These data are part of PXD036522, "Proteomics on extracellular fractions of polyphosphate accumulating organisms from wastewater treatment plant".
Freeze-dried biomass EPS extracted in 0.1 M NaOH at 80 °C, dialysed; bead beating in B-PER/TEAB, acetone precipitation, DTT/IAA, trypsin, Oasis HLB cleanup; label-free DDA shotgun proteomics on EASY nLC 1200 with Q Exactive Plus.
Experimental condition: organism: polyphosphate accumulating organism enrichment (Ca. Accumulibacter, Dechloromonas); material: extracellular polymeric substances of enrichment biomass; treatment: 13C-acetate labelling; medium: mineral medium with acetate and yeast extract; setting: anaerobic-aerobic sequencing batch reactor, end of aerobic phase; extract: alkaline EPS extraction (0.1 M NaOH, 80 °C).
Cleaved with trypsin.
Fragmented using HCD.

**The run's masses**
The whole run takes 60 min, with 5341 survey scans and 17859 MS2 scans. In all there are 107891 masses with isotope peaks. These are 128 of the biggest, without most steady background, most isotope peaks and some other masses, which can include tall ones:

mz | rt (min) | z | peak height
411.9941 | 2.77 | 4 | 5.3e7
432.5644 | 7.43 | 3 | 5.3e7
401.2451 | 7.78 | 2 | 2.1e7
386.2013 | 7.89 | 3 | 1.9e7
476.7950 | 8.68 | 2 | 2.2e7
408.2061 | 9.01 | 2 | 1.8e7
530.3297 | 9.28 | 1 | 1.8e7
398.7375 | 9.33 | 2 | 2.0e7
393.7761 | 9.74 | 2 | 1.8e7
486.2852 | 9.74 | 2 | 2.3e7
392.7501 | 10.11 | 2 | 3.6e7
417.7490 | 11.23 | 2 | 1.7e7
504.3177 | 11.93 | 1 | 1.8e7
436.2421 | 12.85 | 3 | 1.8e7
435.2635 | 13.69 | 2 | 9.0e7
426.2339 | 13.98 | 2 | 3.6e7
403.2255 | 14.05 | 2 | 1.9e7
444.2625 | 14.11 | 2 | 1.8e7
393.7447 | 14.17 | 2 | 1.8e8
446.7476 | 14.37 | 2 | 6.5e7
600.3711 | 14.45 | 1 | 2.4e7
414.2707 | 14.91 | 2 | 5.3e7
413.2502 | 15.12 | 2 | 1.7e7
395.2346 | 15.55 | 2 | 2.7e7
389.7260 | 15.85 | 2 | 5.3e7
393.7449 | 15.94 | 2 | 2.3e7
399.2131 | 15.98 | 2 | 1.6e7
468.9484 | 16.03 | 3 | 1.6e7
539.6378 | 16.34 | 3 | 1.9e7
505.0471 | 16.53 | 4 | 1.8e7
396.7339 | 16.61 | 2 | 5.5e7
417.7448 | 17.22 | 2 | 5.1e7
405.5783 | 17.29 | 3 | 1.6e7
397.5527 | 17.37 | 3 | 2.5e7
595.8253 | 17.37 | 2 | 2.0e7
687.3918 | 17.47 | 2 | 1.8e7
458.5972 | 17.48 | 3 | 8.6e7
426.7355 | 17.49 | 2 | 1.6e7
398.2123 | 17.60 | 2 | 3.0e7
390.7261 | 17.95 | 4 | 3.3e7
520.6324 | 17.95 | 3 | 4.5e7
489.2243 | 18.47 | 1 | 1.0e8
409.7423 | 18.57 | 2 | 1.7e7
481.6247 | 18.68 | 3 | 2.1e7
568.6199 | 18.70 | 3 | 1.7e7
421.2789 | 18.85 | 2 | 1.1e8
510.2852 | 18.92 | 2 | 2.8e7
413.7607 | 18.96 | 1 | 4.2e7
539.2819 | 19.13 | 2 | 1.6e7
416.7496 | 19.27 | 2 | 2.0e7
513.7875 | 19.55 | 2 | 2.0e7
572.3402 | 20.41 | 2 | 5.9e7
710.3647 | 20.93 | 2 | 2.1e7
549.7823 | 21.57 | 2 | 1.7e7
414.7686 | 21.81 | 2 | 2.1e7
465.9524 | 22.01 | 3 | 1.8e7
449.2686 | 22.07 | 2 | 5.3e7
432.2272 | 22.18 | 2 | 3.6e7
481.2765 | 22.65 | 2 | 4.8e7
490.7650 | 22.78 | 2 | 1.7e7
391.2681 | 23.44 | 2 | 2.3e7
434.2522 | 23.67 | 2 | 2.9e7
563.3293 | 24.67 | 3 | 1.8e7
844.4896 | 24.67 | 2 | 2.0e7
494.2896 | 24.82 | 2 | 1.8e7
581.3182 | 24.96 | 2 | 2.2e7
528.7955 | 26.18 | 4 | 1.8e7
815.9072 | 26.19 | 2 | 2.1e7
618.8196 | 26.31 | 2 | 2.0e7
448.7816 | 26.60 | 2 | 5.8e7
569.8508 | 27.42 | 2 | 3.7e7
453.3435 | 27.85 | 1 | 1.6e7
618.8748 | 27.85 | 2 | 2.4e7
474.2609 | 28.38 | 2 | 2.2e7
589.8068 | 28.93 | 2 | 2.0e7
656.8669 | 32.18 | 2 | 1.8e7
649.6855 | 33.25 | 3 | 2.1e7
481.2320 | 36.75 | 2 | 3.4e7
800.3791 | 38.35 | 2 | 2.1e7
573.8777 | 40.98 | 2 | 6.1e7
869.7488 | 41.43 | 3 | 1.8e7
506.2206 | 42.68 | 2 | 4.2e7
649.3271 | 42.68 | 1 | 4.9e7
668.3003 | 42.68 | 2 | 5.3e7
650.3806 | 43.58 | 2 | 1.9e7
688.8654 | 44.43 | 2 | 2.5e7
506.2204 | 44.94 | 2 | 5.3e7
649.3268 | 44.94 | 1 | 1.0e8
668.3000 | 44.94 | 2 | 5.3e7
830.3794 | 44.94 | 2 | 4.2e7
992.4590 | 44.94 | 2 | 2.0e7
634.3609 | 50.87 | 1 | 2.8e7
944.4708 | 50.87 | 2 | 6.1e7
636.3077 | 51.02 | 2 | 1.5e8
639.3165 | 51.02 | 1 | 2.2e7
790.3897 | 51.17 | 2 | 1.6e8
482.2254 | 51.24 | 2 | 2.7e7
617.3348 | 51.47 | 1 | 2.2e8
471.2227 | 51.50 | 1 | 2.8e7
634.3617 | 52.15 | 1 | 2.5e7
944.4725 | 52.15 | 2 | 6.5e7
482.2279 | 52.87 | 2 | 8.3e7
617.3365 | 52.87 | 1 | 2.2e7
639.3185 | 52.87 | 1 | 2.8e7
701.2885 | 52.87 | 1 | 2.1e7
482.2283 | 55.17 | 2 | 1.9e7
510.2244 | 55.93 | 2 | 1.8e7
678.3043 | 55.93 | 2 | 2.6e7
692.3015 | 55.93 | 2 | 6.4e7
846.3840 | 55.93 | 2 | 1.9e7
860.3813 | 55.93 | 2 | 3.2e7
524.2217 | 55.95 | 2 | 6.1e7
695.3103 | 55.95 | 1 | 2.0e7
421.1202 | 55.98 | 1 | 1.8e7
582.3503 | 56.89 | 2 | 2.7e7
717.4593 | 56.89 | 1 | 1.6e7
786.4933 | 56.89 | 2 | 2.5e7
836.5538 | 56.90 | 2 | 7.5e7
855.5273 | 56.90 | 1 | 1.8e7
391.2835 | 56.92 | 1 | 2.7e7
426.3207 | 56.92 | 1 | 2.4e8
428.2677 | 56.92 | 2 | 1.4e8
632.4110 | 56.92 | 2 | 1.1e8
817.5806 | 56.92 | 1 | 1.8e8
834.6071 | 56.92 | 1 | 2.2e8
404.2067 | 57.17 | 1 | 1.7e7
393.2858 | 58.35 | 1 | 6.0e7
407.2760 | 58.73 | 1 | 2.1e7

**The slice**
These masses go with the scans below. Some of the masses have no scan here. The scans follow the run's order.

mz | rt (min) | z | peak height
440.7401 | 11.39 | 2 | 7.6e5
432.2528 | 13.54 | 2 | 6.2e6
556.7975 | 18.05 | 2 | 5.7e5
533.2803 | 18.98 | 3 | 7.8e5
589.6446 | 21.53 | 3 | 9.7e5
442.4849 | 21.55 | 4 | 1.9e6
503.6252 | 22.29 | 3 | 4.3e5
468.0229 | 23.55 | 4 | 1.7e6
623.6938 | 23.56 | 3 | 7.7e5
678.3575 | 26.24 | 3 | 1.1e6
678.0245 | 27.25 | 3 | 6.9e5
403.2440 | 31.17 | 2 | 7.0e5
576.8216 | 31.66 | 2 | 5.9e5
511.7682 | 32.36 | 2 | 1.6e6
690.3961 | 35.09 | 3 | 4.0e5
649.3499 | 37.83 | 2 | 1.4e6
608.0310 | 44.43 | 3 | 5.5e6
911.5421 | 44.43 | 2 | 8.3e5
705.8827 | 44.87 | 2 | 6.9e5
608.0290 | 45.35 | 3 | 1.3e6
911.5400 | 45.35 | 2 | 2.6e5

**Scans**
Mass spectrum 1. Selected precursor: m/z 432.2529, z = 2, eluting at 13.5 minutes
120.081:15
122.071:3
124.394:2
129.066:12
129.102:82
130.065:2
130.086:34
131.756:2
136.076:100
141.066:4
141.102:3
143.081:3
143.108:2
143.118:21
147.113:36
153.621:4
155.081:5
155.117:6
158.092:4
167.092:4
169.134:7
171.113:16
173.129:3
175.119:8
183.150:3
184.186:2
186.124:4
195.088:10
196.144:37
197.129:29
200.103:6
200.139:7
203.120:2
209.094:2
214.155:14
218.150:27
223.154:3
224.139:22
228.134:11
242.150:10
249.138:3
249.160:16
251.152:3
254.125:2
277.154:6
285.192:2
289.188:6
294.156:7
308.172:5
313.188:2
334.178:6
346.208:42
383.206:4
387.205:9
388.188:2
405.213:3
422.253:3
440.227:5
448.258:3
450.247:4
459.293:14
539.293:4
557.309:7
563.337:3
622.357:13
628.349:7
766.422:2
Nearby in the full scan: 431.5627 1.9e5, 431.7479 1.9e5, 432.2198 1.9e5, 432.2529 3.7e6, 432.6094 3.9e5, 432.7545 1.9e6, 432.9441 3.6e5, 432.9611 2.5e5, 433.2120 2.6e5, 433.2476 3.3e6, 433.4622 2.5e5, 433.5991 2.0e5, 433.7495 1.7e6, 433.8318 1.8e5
Putative peptide: QLYIGAAK
Confidence: 0.99
Not ruled out: none in contention
Fragment assignments: 129.066 is internal-GA; 129.102 is y(1)-H2O; 130.086 is y(1)-NH3; 136.076 is immonium Y; 143.081 is internal-AA; 143.118 is internal-IG-CO; 147.113 is y(1); 171.113 is internal-IG; 200.103 is internal-GAA; 200.139 is y(2)-H2O; 214.155 is a(2); 218.150 is y(2); 224.139 is b(2)-H2O; 242.150 is b(2); 249.160 is internal-LY-CO; 277.154 is internal-LY; 289.188 is y(3); 313.188 is internal-IGAA; 334.178 is internal-YIG; 346.208 is y(4); 387.205 is b(3)-H2O; 388.188 is b(3)-NH3; 405.213 is b(3); 459.293 is y(5); 557.309 is b(5)-H2O; 622.357 is y(6); 628.349 is b(6)-H2O

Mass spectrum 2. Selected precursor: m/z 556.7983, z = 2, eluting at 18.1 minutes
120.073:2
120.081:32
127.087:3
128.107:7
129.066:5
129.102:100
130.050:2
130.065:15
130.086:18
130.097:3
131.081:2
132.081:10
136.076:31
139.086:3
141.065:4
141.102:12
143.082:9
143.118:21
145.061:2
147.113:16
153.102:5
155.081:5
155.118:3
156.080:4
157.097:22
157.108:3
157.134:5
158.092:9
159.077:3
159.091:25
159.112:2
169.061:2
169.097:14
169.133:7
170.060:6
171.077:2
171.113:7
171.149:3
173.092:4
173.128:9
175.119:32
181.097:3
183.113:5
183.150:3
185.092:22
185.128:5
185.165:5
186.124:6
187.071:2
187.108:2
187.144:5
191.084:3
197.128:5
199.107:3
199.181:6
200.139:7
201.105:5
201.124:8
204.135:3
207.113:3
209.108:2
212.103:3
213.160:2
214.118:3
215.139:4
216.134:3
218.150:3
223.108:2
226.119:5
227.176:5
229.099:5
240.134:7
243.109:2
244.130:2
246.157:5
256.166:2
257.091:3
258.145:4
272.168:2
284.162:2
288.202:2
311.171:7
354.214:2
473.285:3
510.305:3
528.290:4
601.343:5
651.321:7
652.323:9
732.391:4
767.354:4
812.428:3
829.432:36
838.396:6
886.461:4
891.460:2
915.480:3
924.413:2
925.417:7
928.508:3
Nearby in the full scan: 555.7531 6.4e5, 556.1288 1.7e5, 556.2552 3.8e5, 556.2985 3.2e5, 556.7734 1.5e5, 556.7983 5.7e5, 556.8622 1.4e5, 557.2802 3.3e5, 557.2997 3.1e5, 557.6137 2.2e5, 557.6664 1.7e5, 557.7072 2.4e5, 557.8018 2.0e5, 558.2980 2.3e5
Putative peptide: SPVPMQNALR
Confidence: 0.99
Not ruled out: none in contention
Fragment assignments: 157.097 is a(2); 157.108 is y(1)-H2O; 158.092 is y(1)-NH3; 175.119 is y(1); 185.092 is b(2); 256.166 is a(3); 284.162 is b(3); 288.202 is y(2); 473.285 is y(4); 601.343 is y(5); 732.391 is y(6); 829.432 is y(7); 928.508 is y(8)

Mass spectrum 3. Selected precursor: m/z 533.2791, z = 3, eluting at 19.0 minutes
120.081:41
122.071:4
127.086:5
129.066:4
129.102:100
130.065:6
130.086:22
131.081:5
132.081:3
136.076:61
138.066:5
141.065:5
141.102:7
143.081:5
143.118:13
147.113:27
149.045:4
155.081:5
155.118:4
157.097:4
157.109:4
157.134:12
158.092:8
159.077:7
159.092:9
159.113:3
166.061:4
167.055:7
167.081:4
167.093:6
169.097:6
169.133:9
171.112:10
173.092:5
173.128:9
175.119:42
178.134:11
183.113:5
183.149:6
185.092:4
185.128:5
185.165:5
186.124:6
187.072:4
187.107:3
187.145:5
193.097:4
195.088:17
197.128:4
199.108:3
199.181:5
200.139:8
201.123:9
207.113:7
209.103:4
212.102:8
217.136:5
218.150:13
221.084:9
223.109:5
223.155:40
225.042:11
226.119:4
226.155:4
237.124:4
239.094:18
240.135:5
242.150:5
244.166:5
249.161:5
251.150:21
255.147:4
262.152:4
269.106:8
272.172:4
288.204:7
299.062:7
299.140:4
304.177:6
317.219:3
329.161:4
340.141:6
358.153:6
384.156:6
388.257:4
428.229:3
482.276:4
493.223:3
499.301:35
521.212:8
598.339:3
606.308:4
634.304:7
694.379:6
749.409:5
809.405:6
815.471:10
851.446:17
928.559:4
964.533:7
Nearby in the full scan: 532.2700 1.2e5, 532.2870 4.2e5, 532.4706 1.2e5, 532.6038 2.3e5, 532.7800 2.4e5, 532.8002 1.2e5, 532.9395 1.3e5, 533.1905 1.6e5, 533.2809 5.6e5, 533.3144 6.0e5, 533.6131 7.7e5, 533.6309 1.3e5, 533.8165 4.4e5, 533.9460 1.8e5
Putative peptide: HGYYLIGGTHPNIR
Confidence: 0.99
Not ruled out: none in contention
Fragment assignments: 136.076 is immonium Y; 157.109 is y(1)-H2O; 158.092 is y(1)-NH3; 167.093 is a(2); 175.119 is y(1); 195.088 is b(2); 288.204 is y(2); 340.141 is b(3)-H2O; 358.153 is b(3); 384.156 is internal-GYY; 482.276 is y(4)-NH3; 493.223 is a(4); 499.301 is y(4); 521.212 is b(4); 606.308 is a(5); 634.304 is b(5); 851.446 is y(8); 964.533 is y(9)

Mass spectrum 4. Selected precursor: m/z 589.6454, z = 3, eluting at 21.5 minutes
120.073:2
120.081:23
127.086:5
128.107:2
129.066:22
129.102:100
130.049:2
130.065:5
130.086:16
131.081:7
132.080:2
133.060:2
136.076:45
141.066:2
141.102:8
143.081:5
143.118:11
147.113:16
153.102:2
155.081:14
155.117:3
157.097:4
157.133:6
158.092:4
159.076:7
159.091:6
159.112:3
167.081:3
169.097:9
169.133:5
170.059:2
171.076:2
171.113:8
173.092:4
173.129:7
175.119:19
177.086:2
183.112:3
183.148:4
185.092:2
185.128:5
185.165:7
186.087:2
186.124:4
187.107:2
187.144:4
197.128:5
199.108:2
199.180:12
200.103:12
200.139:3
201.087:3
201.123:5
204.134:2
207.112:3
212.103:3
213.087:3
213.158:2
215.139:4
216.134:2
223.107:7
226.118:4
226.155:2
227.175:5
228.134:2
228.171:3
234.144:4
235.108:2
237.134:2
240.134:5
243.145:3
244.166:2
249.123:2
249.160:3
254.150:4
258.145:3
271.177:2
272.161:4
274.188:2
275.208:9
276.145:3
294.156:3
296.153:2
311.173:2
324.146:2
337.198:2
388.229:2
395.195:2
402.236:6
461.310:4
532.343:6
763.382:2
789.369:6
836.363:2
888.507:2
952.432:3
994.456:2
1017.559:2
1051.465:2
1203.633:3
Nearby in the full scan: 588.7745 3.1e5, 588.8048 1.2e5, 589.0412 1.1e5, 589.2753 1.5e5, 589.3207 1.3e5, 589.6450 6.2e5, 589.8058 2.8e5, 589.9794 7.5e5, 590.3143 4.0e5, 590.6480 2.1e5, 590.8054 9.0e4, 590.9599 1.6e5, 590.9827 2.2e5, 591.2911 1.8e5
Putative peptide: AGAAGVHWEDQLASVKK
Confidence: 0.99
Not ruled out: none in contention
Fragment assignments: 129.066 is b(2); 129.102 is y(1)-H2O; 130.086 is y(1)-NH3; 147.113 is y(1); 159.091 is immonium W; 200.103 is b(3); 275.208 is y(2); 461.310 is y(4); 532.343 is y(5); 888.507 is y(8); 1017.559 is y(9); 1203.633 is y(10)

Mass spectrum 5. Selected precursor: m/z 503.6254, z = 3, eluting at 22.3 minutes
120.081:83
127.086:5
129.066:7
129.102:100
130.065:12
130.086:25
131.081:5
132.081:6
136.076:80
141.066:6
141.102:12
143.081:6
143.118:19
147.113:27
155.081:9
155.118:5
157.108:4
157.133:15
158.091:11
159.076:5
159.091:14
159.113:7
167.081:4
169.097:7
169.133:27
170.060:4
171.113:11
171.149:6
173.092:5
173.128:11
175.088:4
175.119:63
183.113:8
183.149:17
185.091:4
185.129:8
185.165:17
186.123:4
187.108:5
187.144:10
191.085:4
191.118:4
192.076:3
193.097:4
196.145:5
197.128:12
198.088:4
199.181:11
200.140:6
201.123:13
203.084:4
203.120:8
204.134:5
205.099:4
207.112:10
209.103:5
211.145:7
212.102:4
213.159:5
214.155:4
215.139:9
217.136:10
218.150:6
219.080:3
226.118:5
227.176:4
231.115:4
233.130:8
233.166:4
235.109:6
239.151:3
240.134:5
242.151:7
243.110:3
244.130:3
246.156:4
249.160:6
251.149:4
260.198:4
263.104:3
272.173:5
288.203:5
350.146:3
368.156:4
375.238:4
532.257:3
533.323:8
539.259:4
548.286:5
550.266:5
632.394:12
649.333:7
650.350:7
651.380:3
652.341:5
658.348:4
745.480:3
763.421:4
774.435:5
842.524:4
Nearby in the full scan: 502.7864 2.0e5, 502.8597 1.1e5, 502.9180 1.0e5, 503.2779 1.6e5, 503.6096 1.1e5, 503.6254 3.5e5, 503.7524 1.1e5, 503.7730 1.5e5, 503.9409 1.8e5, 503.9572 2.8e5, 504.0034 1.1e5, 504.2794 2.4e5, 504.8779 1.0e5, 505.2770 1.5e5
Putative peptide: ETHLSVPLVVRMK
Confidence: 0.85
Not ruled out: something else (confidence 0.15)
Fragment assignments: 129.102 is y(1)-H2O; 130.086 is y(1)-NH3; 147.113 is y(1); 350.146 is b(3)-H2O; 368.156 is b(3); 533.323 is y(4); 550.266 is b(5)-H2O; 632.394 is y(5); 649.333 is b(6)-H2O; 745.480 is y(6); 842.524 is y(7)

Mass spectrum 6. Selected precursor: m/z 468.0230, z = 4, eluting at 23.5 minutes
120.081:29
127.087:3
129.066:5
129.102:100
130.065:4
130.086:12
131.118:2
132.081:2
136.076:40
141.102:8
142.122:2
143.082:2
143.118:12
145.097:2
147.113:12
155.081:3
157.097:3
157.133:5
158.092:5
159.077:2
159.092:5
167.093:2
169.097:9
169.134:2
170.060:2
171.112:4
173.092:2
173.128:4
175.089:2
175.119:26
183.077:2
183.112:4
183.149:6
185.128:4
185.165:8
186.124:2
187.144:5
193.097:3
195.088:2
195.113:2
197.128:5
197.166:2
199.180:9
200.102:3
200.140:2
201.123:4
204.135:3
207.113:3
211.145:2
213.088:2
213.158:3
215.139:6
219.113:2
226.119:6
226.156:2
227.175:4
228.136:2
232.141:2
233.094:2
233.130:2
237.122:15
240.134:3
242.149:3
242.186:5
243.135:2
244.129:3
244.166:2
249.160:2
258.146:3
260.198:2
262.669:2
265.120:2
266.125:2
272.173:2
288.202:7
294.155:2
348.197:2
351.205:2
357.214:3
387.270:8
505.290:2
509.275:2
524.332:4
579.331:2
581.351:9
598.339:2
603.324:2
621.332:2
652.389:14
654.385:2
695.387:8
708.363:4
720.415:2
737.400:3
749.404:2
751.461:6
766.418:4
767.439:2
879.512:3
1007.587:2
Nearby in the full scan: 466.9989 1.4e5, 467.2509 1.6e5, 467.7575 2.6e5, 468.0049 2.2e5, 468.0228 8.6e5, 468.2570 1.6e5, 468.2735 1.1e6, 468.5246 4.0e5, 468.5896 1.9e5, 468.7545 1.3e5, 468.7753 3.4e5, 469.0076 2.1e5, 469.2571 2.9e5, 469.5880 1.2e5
Putative peptide: LKTYDKLQQVAGHVLR
Confidence: 0.99
Not ruled out: none in contention
Fragment assignments: 136.076 is immonium Y; 158.092 is y(1)-NH3; 175.119 is y(1); 228.136 is internal-VAG; 242.186 is b(2); 262.669 is y(4)^2; 266.125 is internal-AGH; 288.202 is y(2); 294.155 is internal-GHV; 357.214 is internal-DKL; 387.270 is y(3); 524.332 is y(4); 581.351 is y(5); 603.324 is b(5)-H2O; 621.332 is b(5); 652.389 is y(6); 751.461 is y(7); 879.512 is y(8); 1007.587 is y(9)

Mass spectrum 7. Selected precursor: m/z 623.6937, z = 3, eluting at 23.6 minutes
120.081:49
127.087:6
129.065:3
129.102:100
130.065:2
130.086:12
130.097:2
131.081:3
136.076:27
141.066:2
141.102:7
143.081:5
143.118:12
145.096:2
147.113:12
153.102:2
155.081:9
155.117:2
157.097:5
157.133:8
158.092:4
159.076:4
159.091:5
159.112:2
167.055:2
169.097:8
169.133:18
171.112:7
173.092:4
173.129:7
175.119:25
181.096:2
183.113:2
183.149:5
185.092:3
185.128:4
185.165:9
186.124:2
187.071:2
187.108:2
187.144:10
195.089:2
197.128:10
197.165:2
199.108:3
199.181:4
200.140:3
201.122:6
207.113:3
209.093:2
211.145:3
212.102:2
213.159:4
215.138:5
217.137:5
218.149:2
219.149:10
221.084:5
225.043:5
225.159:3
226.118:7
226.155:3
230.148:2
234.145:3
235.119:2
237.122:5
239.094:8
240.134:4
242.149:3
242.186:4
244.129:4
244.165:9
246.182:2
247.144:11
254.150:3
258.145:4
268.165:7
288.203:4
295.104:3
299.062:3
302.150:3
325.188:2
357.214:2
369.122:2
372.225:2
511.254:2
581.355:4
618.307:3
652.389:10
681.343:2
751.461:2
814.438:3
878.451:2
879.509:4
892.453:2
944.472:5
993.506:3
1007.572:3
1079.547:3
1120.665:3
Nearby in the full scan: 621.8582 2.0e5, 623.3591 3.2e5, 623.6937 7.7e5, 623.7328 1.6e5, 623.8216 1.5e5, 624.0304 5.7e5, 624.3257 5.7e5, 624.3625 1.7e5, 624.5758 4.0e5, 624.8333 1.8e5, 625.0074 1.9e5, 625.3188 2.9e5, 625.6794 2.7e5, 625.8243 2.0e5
The same neutral mass as scan 6, at another charge and at about the same time. Shared peaks include scan 6's b(2), y(1), y(2), y(5), y(6), y(7), y(8) and y(9).
Putative peptide: LKTYDKLQQVAGHVLR
Confidence: 0.99
Not ruled out: none in contention
Fragment assignments: 136.076 is immonium Y; 158.092 is y(1)-NH3; 175.119 is y(1); 225.159 is b(2)-NH3; 242.186 is b(2); 288.203 is y(2); 581.355 is y(5); 652.389 is y(6); 751.461 is y(7); 814.438 is y(14)^2; 879.509 is y(8); 1007.572 is y(9); 1120.665 is y(10)

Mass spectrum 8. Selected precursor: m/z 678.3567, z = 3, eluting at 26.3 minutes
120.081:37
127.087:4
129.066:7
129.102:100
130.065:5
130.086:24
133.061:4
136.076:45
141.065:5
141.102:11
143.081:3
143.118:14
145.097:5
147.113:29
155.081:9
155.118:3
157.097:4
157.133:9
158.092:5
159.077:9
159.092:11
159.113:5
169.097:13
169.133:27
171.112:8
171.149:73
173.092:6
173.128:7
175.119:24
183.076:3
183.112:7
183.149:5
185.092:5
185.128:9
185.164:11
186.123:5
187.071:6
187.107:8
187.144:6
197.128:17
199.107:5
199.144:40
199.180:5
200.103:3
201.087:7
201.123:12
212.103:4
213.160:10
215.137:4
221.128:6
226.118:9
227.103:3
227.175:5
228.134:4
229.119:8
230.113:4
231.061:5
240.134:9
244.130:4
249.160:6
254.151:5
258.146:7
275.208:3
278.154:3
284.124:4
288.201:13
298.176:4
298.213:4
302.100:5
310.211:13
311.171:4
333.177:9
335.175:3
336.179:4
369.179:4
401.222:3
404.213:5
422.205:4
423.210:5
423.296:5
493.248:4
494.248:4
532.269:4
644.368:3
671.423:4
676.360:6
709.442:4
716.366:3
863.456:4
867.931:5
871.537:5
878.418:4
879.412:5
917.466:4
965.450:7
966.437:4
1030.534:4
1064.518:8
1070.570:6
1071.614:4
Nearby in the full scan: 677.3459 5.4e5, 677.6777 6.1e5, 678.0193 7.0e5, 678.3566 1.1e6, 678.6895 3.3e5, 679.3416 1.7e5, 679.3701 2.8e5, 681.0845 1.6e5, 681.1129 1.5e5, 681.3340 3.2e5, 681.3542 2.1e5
Putative peptide: VVVSDTEELLRSTAGAAGEK at M+1
Confidence: 0.85
Not ruled out: something else (confidence 0.15)
Fragment assignments: 129.102 is y(1)-H2O; 130.086 is y(1)-NH3; 147.113 is y(1); 171.149 is a(2); 199.144 is b(2); 200.103 is internal-AGA; 212.103 is internal-TAG-H2O; 230.113 is internal-TAG; 258.146 is y(2)-H2O; 298.213 is b(3); 333.177 is y(3); 404.213 is y(4); 532.269 is y(6); 716.366 is y(14)^2; 867.931 is y(17)^2; 917.466 is y(18)^2

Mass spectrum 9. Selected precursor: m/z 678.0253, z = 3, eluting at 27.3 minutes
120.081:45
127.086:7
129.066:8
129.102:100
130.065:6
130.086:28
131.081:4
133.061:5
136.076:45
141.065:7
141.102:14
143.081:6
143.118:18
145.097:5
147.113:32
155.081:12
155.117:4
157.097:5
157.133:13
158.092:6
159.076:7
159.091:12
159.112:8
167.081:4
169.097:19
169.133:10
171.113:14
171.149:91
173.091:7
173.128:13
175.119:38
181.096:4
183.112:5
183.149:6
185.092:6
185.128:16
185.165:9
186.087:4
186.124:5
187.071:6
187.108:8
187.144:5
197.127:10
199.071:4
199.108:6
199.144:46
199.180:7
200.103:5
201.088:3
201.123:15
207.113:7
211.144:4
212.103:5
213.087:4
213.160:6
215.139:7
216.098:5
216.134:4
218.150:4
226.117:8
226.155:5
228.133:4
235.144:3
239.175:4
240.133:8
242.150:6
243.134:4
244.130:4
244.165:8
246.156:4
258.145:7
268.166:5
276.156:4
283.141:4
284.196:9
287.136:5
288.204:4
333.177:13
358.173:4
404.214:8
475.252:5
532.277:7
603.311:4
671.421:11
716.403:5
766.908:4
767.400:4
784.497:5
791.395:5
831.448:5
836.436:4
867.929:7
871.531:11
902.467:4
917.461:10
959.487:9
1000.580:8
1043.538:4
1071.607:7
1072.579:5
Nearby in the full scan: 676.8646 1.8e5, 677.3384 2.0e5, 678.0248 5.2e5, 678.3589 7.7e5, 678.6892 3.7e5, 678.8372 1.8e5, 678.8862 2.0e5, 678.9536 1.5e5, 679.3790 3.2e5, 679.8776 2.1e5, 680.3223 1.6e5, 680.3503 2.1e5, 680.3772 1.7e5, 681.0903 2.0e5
Putative peptide: VVVSDTEELLRSTAGAAGEK
Confidence: 0.99
Not ruled out: none in contention
Fragment assignments: 129.102 is y(1)-H2O; 130.086 is y(1)-NH3; 147.113 is y(1); 171.149 is a(2); 199.144 is b(2); 200.103 is internal-AGA; 258.145 is y(2)-H2O; 276.156 is y(2); 333.177 is y(3); 404.214 is y(4); 475.252 is y(5); 532.277 is y(6); 603.311 is y(7); 766.908 is y(15)^2; 791.395 is y(9); 867.929 is y(17)^2; 917.461 is y(18)^2; 1043.538 is y(11)-NH3

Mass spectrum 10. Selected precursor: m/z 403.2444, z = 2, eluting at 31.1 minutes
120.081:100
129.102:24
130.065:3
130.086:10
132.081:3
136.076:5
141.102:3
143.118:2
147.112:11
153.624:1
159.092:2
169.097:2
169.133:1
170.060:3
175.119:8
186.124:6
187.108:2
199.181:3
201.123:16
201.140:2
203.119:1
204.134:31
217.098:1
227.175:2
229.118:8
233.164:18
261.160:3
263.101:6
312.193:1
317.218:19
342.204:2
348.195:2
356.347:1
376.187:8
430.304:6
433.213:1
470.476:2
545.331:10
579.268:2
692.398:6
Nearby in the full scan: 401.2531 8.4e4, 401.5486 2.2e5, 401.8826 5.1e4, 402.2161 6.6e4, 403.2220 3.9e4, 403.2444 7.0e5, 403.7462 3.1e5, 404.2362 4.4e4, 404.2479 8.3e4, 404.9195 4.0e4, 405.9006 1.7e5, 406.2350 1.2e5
Putative peptide: LFDILGK
Confidence: 0.99
Not ruled out: none in contention
Fragment assignments: 120.081 is immonium F; 129.102 is y(1)-H2O; 130.086 is y(1)-NH3; 147.112 is y(1); 186.124 is y(2)-H2O; 187.108 is y(2)-NH3; 199.181 is internal-IL-CO; 201.123 is internal-DI-CO; 204.134 is y(2); 227.175 is internal-IL; 229.118 is internal-DI; 233.164 is a(2); 261.160 is b(2); 263.101 is internal-FD; 317.218 is y(3); 342.204 is internal-DIL; 348.195 is a(3); 376.187 is b(3); 430.304 is y(4); 545.331 is y(5); 692.398 is y(6)

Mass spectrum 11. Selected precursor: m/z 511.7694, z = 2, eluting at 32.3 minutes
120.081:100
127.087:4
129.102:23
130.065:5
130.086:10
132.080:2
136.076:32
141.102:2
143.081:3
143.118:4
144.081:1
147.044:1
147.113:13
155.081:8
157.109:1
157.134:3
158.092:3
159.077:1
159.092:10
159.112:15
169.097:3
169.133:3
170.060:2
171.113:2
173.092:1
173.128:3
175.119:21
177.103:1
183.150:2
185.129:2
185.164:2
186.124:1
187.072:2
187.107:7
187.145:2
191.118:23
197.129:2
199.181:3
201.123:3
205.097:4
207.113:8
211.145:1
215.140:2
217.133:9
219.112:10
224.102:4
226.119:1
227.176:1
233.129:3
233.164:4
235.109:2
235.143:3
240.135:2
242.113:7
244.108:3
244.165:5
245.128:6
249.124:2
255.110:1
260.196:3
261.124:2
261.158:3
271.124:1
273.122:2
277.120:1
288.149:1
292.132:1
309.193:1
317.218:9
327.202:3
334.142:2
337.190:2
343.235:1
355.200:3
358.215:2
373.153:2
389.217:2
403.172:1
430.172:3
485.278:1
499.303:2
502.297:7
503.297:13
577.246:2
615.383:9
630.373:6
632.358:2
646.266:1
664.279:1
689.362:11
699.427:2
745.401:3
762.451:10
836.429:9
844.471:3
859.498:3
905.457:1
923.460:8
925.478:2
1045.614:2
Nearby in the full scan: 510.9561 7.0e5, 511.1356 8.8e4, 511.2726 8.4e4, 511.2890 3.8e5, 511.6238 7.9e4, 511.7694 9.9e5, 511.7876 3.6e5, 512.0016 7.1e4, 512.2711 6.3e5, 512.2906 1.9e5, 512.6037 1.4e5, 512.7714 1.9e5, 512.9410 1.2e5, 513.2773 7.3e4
Putative peptide: VSFGEWGLK
Confidence: 0.99
Not ruled out: none in contention
Fragment assignments: 120.081 is immonium F; 129.102 is y(1)-H2O; 130.086 is y(1)-NH3; 147.113 is y(1); 159.092 is immonium W; 159.112 is a(2); 169.097 is b(2)-H2O; 187.107 is b(2); 260.196 is y(2); 317.218 is y(3); 373.153 is internal-GEW; 430.172 is internal-GEWG; 503.297 is y(4); 689.362 is y(6); 836.429 is y(7); 905.457 is y(8)-H2O; 923.460 is y(8)

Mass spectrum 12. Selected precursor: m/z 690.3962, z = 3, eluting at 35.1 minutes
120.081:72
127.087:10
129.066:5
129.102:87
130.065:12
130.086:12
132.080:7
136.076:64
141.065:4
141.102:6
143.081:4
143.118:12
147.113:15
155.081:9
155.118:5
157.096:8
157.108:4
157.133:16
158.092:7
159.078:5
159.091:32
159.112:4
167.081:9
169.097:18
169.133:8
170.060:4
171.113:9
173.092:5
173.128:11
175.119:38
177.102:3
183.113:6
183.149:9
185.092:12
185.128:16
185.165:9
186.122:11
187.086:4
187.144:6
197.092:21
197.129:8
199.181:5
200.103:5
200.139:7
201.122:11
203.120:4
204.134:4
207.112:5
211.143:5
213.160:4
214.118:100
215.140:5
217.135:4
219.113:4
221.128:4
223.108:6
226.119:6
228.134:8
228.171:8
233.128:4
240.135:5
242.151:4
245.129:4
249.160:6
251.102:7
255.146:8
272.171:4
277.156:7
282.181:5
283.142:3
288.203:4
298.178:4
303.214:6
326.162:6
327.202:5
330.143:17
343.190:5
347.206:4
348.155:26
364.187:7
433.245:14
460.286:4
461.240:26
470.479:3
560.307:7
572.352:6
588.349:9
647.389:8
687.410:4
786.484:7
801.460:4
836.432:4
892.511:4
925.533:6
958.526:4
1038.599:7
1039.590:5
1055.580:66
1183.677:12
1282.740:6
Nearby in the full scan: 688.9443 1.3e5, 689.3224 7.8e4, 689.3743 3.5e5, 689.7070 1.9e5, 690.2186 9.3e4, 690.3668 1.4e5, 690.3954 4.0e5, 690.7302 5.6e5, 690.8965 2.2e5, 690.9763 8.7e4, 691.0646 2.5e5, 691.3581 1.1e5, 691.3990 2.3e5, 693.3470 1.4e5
Putative peptide: VNIPSYIVKPGDVVQLTAR
Confidence: 0.99
Not ruled out: none in contention
Fragment assignments: 136.076 is immonium Y; 157.108 is y(1)-H2O; 158.092 is y(1)-NH3; 175.119 is y(1); 186.122 is a(2); 197.092 is b(2)-NH3; 214.118 is b(2); 298.178 is internal-IPS; 327.202 is b(3); 330.143 is internal-PSY-H2O; 347.206 is y(3); 348.155 is internal-PSY; 364.187 is internal-SYI; 460.286 is y(4); 461.240 is internal-IPSY; 560.307 is internal-PSYIV; 588.349 is y(5); 687.410 is y(6); 786.484 is y(7); 958.526 is y(9); 1055.580 is y(10); 1183.677 is y(11); 1282.740 is y(12)

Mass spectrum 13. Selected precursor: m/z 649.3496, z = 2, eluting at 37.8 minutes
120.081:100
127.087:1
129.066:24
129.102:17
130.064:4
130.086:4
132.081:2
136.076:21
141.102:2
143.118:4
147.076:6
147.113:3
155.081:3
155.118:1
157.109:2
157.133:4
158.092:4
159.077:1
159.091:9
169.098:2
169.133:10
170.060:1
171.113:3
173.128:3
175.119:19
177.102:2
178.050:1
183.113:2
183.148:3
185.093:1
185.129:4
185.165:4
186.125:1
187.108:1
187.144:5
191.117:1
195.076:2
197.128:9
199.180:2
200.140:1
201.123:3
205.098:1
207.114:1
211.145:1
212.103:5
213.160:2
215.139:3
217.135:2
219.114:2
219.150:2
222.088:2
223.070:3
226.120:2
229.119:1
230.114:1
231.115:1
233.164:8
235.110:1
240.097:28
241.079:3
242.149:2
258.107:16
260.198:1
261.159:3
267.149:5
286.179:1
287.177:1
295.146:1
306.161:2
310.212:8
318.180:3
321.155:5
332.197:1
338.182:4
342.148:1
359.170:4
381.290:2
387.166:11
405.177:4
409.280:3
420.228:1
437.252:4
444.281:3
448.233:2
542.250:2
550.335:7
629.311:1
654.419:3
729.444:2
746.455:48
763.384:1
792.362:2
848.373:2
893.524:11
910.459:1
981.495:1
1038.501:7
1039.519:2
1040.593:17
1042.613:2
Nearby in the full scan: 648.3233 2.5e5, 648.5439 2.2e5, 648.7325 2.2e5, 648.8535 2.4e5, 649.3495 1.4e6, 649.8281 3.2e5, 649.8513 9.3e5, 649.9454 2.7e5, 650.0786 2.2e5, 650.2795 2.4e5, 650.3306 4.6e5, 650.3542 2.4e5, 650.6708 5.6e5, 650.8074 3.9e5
Putative peptide: EQFFPVLVYR
Confidence: 0.99
Not ruled out: none in contention
Fragment assignments: 120.081 is immonium F; 136.076 is immonium Y; 157.109 is y(1)-H2O; 158.092 is y(1)-NH3; 169.133 is internal-PV-CO; 175.119 is y(1); 185.165 is internal-VL-CO; 197.128 is internal-PV; 213.160 is internal-VL; 230.114 is a(2); 240.097 is b(2)-H2O; 241.079 is b(2)-NH3; 258.107 is b(2); 267.149 is internal-FF-CO; 295.146 is internal-FF; 310.212 is internal-PVL; 321.155 is y(2)-NH3; 338.182 is y(2); 387.166 is b(3)-H2O; 405.177 is b(3); 409.280 is internal-PVLV; 420.228 is y(3)-NH3; 437.252 is y(3); 550.335 is y(4); 746.455 is y(6); 893.524 is y(7); 1040.593 is y(8)

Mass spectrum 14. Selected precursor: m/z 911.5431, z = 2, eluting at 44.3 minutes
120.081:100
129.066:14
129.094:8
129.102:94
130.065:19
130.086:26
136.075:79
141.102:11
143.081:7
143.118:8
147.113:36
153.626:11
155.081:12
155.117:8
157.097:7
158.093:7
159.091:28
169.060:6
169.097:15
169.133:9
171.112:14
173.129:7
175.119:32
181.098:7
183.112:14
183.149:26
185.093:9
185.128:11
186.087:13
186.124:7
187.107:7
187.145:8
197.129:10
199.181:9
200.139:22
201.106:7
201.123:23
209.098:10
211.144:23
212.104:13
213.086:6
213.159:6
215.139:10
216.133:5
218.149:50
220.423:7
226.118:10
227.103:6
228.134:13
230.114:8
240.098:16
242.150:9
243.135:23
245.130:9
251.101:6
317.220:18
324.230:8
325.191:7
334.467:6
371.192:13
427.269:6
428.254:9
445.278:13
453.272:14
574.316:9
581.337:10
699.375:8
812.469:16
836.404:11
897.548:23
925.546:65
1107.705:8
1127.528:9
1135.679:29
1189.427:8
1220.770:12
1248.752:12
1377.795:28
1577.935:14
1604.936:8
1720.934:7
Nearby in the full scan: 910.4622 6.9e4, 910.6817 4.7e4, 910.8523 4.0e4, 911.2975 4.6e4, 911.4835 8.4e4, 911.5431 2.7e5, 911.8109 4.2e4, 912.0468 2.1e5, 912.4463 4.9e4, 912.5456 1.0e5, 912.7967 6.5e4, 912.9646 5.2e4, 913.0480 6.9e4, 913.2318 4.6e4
Putative peptide: ISNIRDLLPILEQVAK
Confidence: 0.99
Not ruled out: none in contention
Fragment assignments: 129.102 is y(1)-H2O; 130.086 is y(1)-NH3; 147.113 is y(1); 173.129 is a(2); 183.112 is b(2)-H2O; 200.139 is y(2)-H2O; 201.123 is b(2); 218.149 is y(2); 317.220 is y(3); 324.230 is internal-LLP; 371.192 is internal-LEQ; 427.269 is y(4)-H2O; 428.254 is b(4); 445.278 is y(4); 453.272 is internal-PILE; 574.316 is y(5); 699.375 is b(6); 812.469 is b(7); 897.548 is y(8); 925.546 is b(8); 1135.679 is b(10); 1220.770 is a(11); 1248.752 is b(11); 1377.795 is b(12); 1604.936 is b(14)

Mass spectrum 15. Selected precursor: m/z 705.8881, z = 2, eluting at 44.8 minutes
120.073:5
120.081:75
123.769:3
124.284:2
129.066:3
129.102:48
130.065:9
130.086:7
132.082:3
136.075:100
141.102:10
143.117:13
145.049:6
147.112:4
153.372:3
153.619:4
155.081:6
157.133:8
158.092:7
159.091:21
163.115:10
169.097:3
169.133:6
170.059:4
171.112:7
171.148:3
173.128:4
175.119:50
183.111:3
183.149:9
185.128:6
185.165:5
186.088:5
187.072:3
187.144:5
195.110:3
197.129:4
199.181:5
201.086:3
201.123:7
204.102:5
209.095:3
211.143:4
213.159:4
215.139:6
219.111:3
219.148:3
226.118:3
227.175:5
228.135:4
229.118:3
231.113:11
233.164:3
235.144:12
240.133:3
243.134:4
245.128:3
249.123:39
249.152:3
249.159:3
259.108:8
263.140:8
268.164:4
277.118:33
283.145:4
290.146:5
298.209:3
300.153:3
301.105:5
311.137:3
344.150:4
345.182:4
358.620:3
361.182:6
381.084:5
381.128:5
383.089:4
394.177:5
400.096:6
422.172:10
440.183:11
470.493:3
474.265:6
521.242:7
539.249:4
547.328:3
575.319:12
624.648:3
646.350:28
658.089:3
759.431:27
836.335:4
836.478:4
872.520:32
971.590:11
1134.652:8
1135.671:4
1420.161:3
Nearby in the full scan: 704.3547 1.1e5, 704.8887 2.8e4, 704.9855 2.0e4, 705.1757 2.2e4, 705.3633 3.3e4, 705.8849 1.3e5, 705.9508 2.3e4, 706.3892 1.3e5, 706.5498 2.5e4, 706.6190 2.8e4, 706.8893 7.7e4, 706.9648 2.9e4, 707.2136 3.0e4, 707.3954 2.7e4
Putative peptide: EFYVLLATLADR
Confidence: 0.99
Not ruled out: none in contention
Fragment assignments: 120.081 is immonium F; 136.075 is immonium Y; 157.133 is internal-LA-CO; 158.092 is y(1)-NH3; 175.119 is y(1); 185.128 is internal-LA; 185.165 is internal-VL-CO; 187.072 is internal-AD; 187.144 is internal-TL-CO; 197.129 is internal-TL-H2O; 199.181 is internal-LL-CO; 213.159 is internal-VL; 215.139 is internal-TL; 227.175 is internal-LL; 235.144 is internal-YV-CO; 249.123 is a(2); 259.108 is b(2)-H2O; 263.140 is internal-YV; 277.118 is b(2); 283.145 is internal-FY-CO; 290.146 is y(2); 300.153 is internal-LAD; 311.137 is internal-FY; 361.182 is y(3); 422.172 is b(3)-H2O; 440.183 is b(3); 474.265 is y(4); 521.242 is b(4)-H2O; 539.249 is b(4); 575.319 is y(5); 646.350 is y(6); 759.431 is y(7); 872.520 is y(8); 971.590 is y(9); 1134.652 is y(10)

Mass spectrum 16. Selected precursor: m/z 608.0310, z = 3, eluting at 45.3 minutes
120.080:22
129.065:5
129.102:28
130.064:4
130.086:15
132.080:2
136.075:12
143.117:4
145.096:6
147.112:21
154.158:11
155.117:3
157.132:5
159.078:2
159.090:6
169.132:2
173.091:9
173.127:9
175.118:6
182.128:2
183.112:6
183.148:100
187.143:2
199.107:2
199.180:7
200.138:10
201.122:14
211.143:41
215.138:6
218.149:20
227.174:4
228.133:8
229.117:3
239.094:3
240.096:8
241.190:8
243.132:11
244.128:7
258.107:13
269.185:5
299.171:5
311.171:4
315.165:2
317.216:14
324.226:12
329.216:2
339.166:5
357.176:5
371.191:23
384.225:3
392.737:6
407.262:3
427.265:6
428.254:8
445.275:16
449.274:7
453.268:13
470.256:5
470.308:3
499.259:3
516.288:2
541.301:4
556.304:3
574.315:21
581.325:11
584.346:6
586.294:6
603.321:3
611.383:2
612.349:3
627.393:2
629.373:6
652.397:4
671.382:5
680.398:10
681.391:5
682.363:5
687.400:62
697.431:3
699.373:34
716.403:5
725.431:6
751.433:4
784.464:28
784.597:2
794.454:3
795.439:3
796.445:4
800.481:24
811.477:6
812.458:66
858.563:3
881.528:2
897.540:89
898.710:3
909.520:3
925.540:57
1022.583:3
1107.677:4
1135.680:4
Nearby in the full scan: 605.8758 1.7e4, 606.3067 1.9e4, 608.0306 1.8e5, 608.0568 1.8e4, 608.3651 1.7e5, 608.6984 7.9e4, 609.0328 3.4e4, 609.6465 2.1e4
The same neutral mass as scan 14, at another charge. The peaks in common include scan 14's b(8), b(10), y(1), y(2), y(3), y(4), y(5) and y(8).
Putative peptide: ISNIRDLLPILEQVAK
Confidence: 0.99
Not ruled out: none in contention
Fragment assignments: 129.102 is y(1)-H2O; 130.086 is y(1)-NH3; 147.112 is y(1); 173.127 is a(2); 183.112 is b(2)-H2O; 183.148 is internal-LP-CO; 199.180 is internal-LL-CO; 200.138 is y(2)-H2O; 201.122 is b(2); 211.143 is internal-LP; 215.138 is internal-LE-CO; 218.149 is y(2); 227.174 is internal-LL; 228.133 is internal-NI; 229.117 is internal-DL; 240.096 is internal-EQ-H2O; 243.132 is internal-LE; 258.107 is internal-EQ; 299.171 is internal-QVA; 315.165 is b(3); 317.216 is y(3); 324.226 is internal-LLP; 339.166 is internal-EQV-H2O; 357.176 is internal-EQV; 371.191 is internal-LEQ; 427.265 is y(4)-H2O; 428.254 is b(4); 445.275 is y(4); 449.274 is y(8)^2; 453.268 is internal-PILE; 470.256 is internal-LEQV; 499.259 is internal-NIRD; 556.304 is y(5)-H2O; 574.315 is y(5); 581.325 is internal-PILEQ; 584.346 is b(5); 671.382 is a(6); 680.398 is b(12)-H2O^2; 687.400 is y(6); 699.373 is b(6); 784.464 is a(7); 794.454 is b(7)-H2O; 795.439 is b(7)-NH3; 800.481 is y(7); 811.477 is y(14)^2; 812.458 is b(7); 897.540 is y(8); 925.540 is b(8); 1022.583 is b(9); 1107.677 is a(10); 1135.680 is b(10)

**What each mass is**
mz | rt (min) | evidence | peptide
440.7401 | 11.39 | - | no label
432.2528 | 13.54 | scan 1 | QLYIGAAK
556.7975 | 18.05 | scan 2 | SPVPMQNALR
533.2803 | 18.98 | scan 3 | HGYYLIGGTHPNIR
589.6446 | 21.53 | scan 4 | AGAAGVHWEDQLASVKK
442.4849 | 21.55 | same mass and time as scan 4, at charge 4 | AGAAGVHWEDQLASVKK
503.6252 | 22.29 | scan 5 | ETHLSVPLVVRMK
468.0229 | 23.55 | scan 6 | LKTYDKLQQVAGHVLR
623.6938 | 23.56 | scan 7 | LKTYDKLQQVAGHVLR
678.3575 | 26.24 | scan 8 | VVVSDTEELLRSTAGAAGEK at M+1
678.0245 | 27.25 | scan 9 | VVVSDTEELLRSTAGAAGEK
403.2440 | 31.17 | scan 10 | LFDILGK
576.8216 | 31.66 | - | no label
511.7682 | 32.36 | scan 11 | VSFGEWGLK
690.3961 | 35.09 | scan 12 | VNIPSYIVKPGDVVQLTAR
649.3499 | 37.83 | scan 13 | EQFFPVLVYR
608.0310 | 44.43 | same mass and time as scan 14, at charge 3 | ISNIRDLLPILEQVAK
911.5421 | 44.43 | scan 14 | ISNIRDLLPILEQVAK
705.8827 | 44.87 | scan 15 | EFYVLLATLADR
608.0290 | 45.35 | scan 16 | ISNIRDLLPILEQVAK
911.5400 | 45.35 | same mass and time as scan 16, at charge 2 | ISNIRDLLPILEQVAK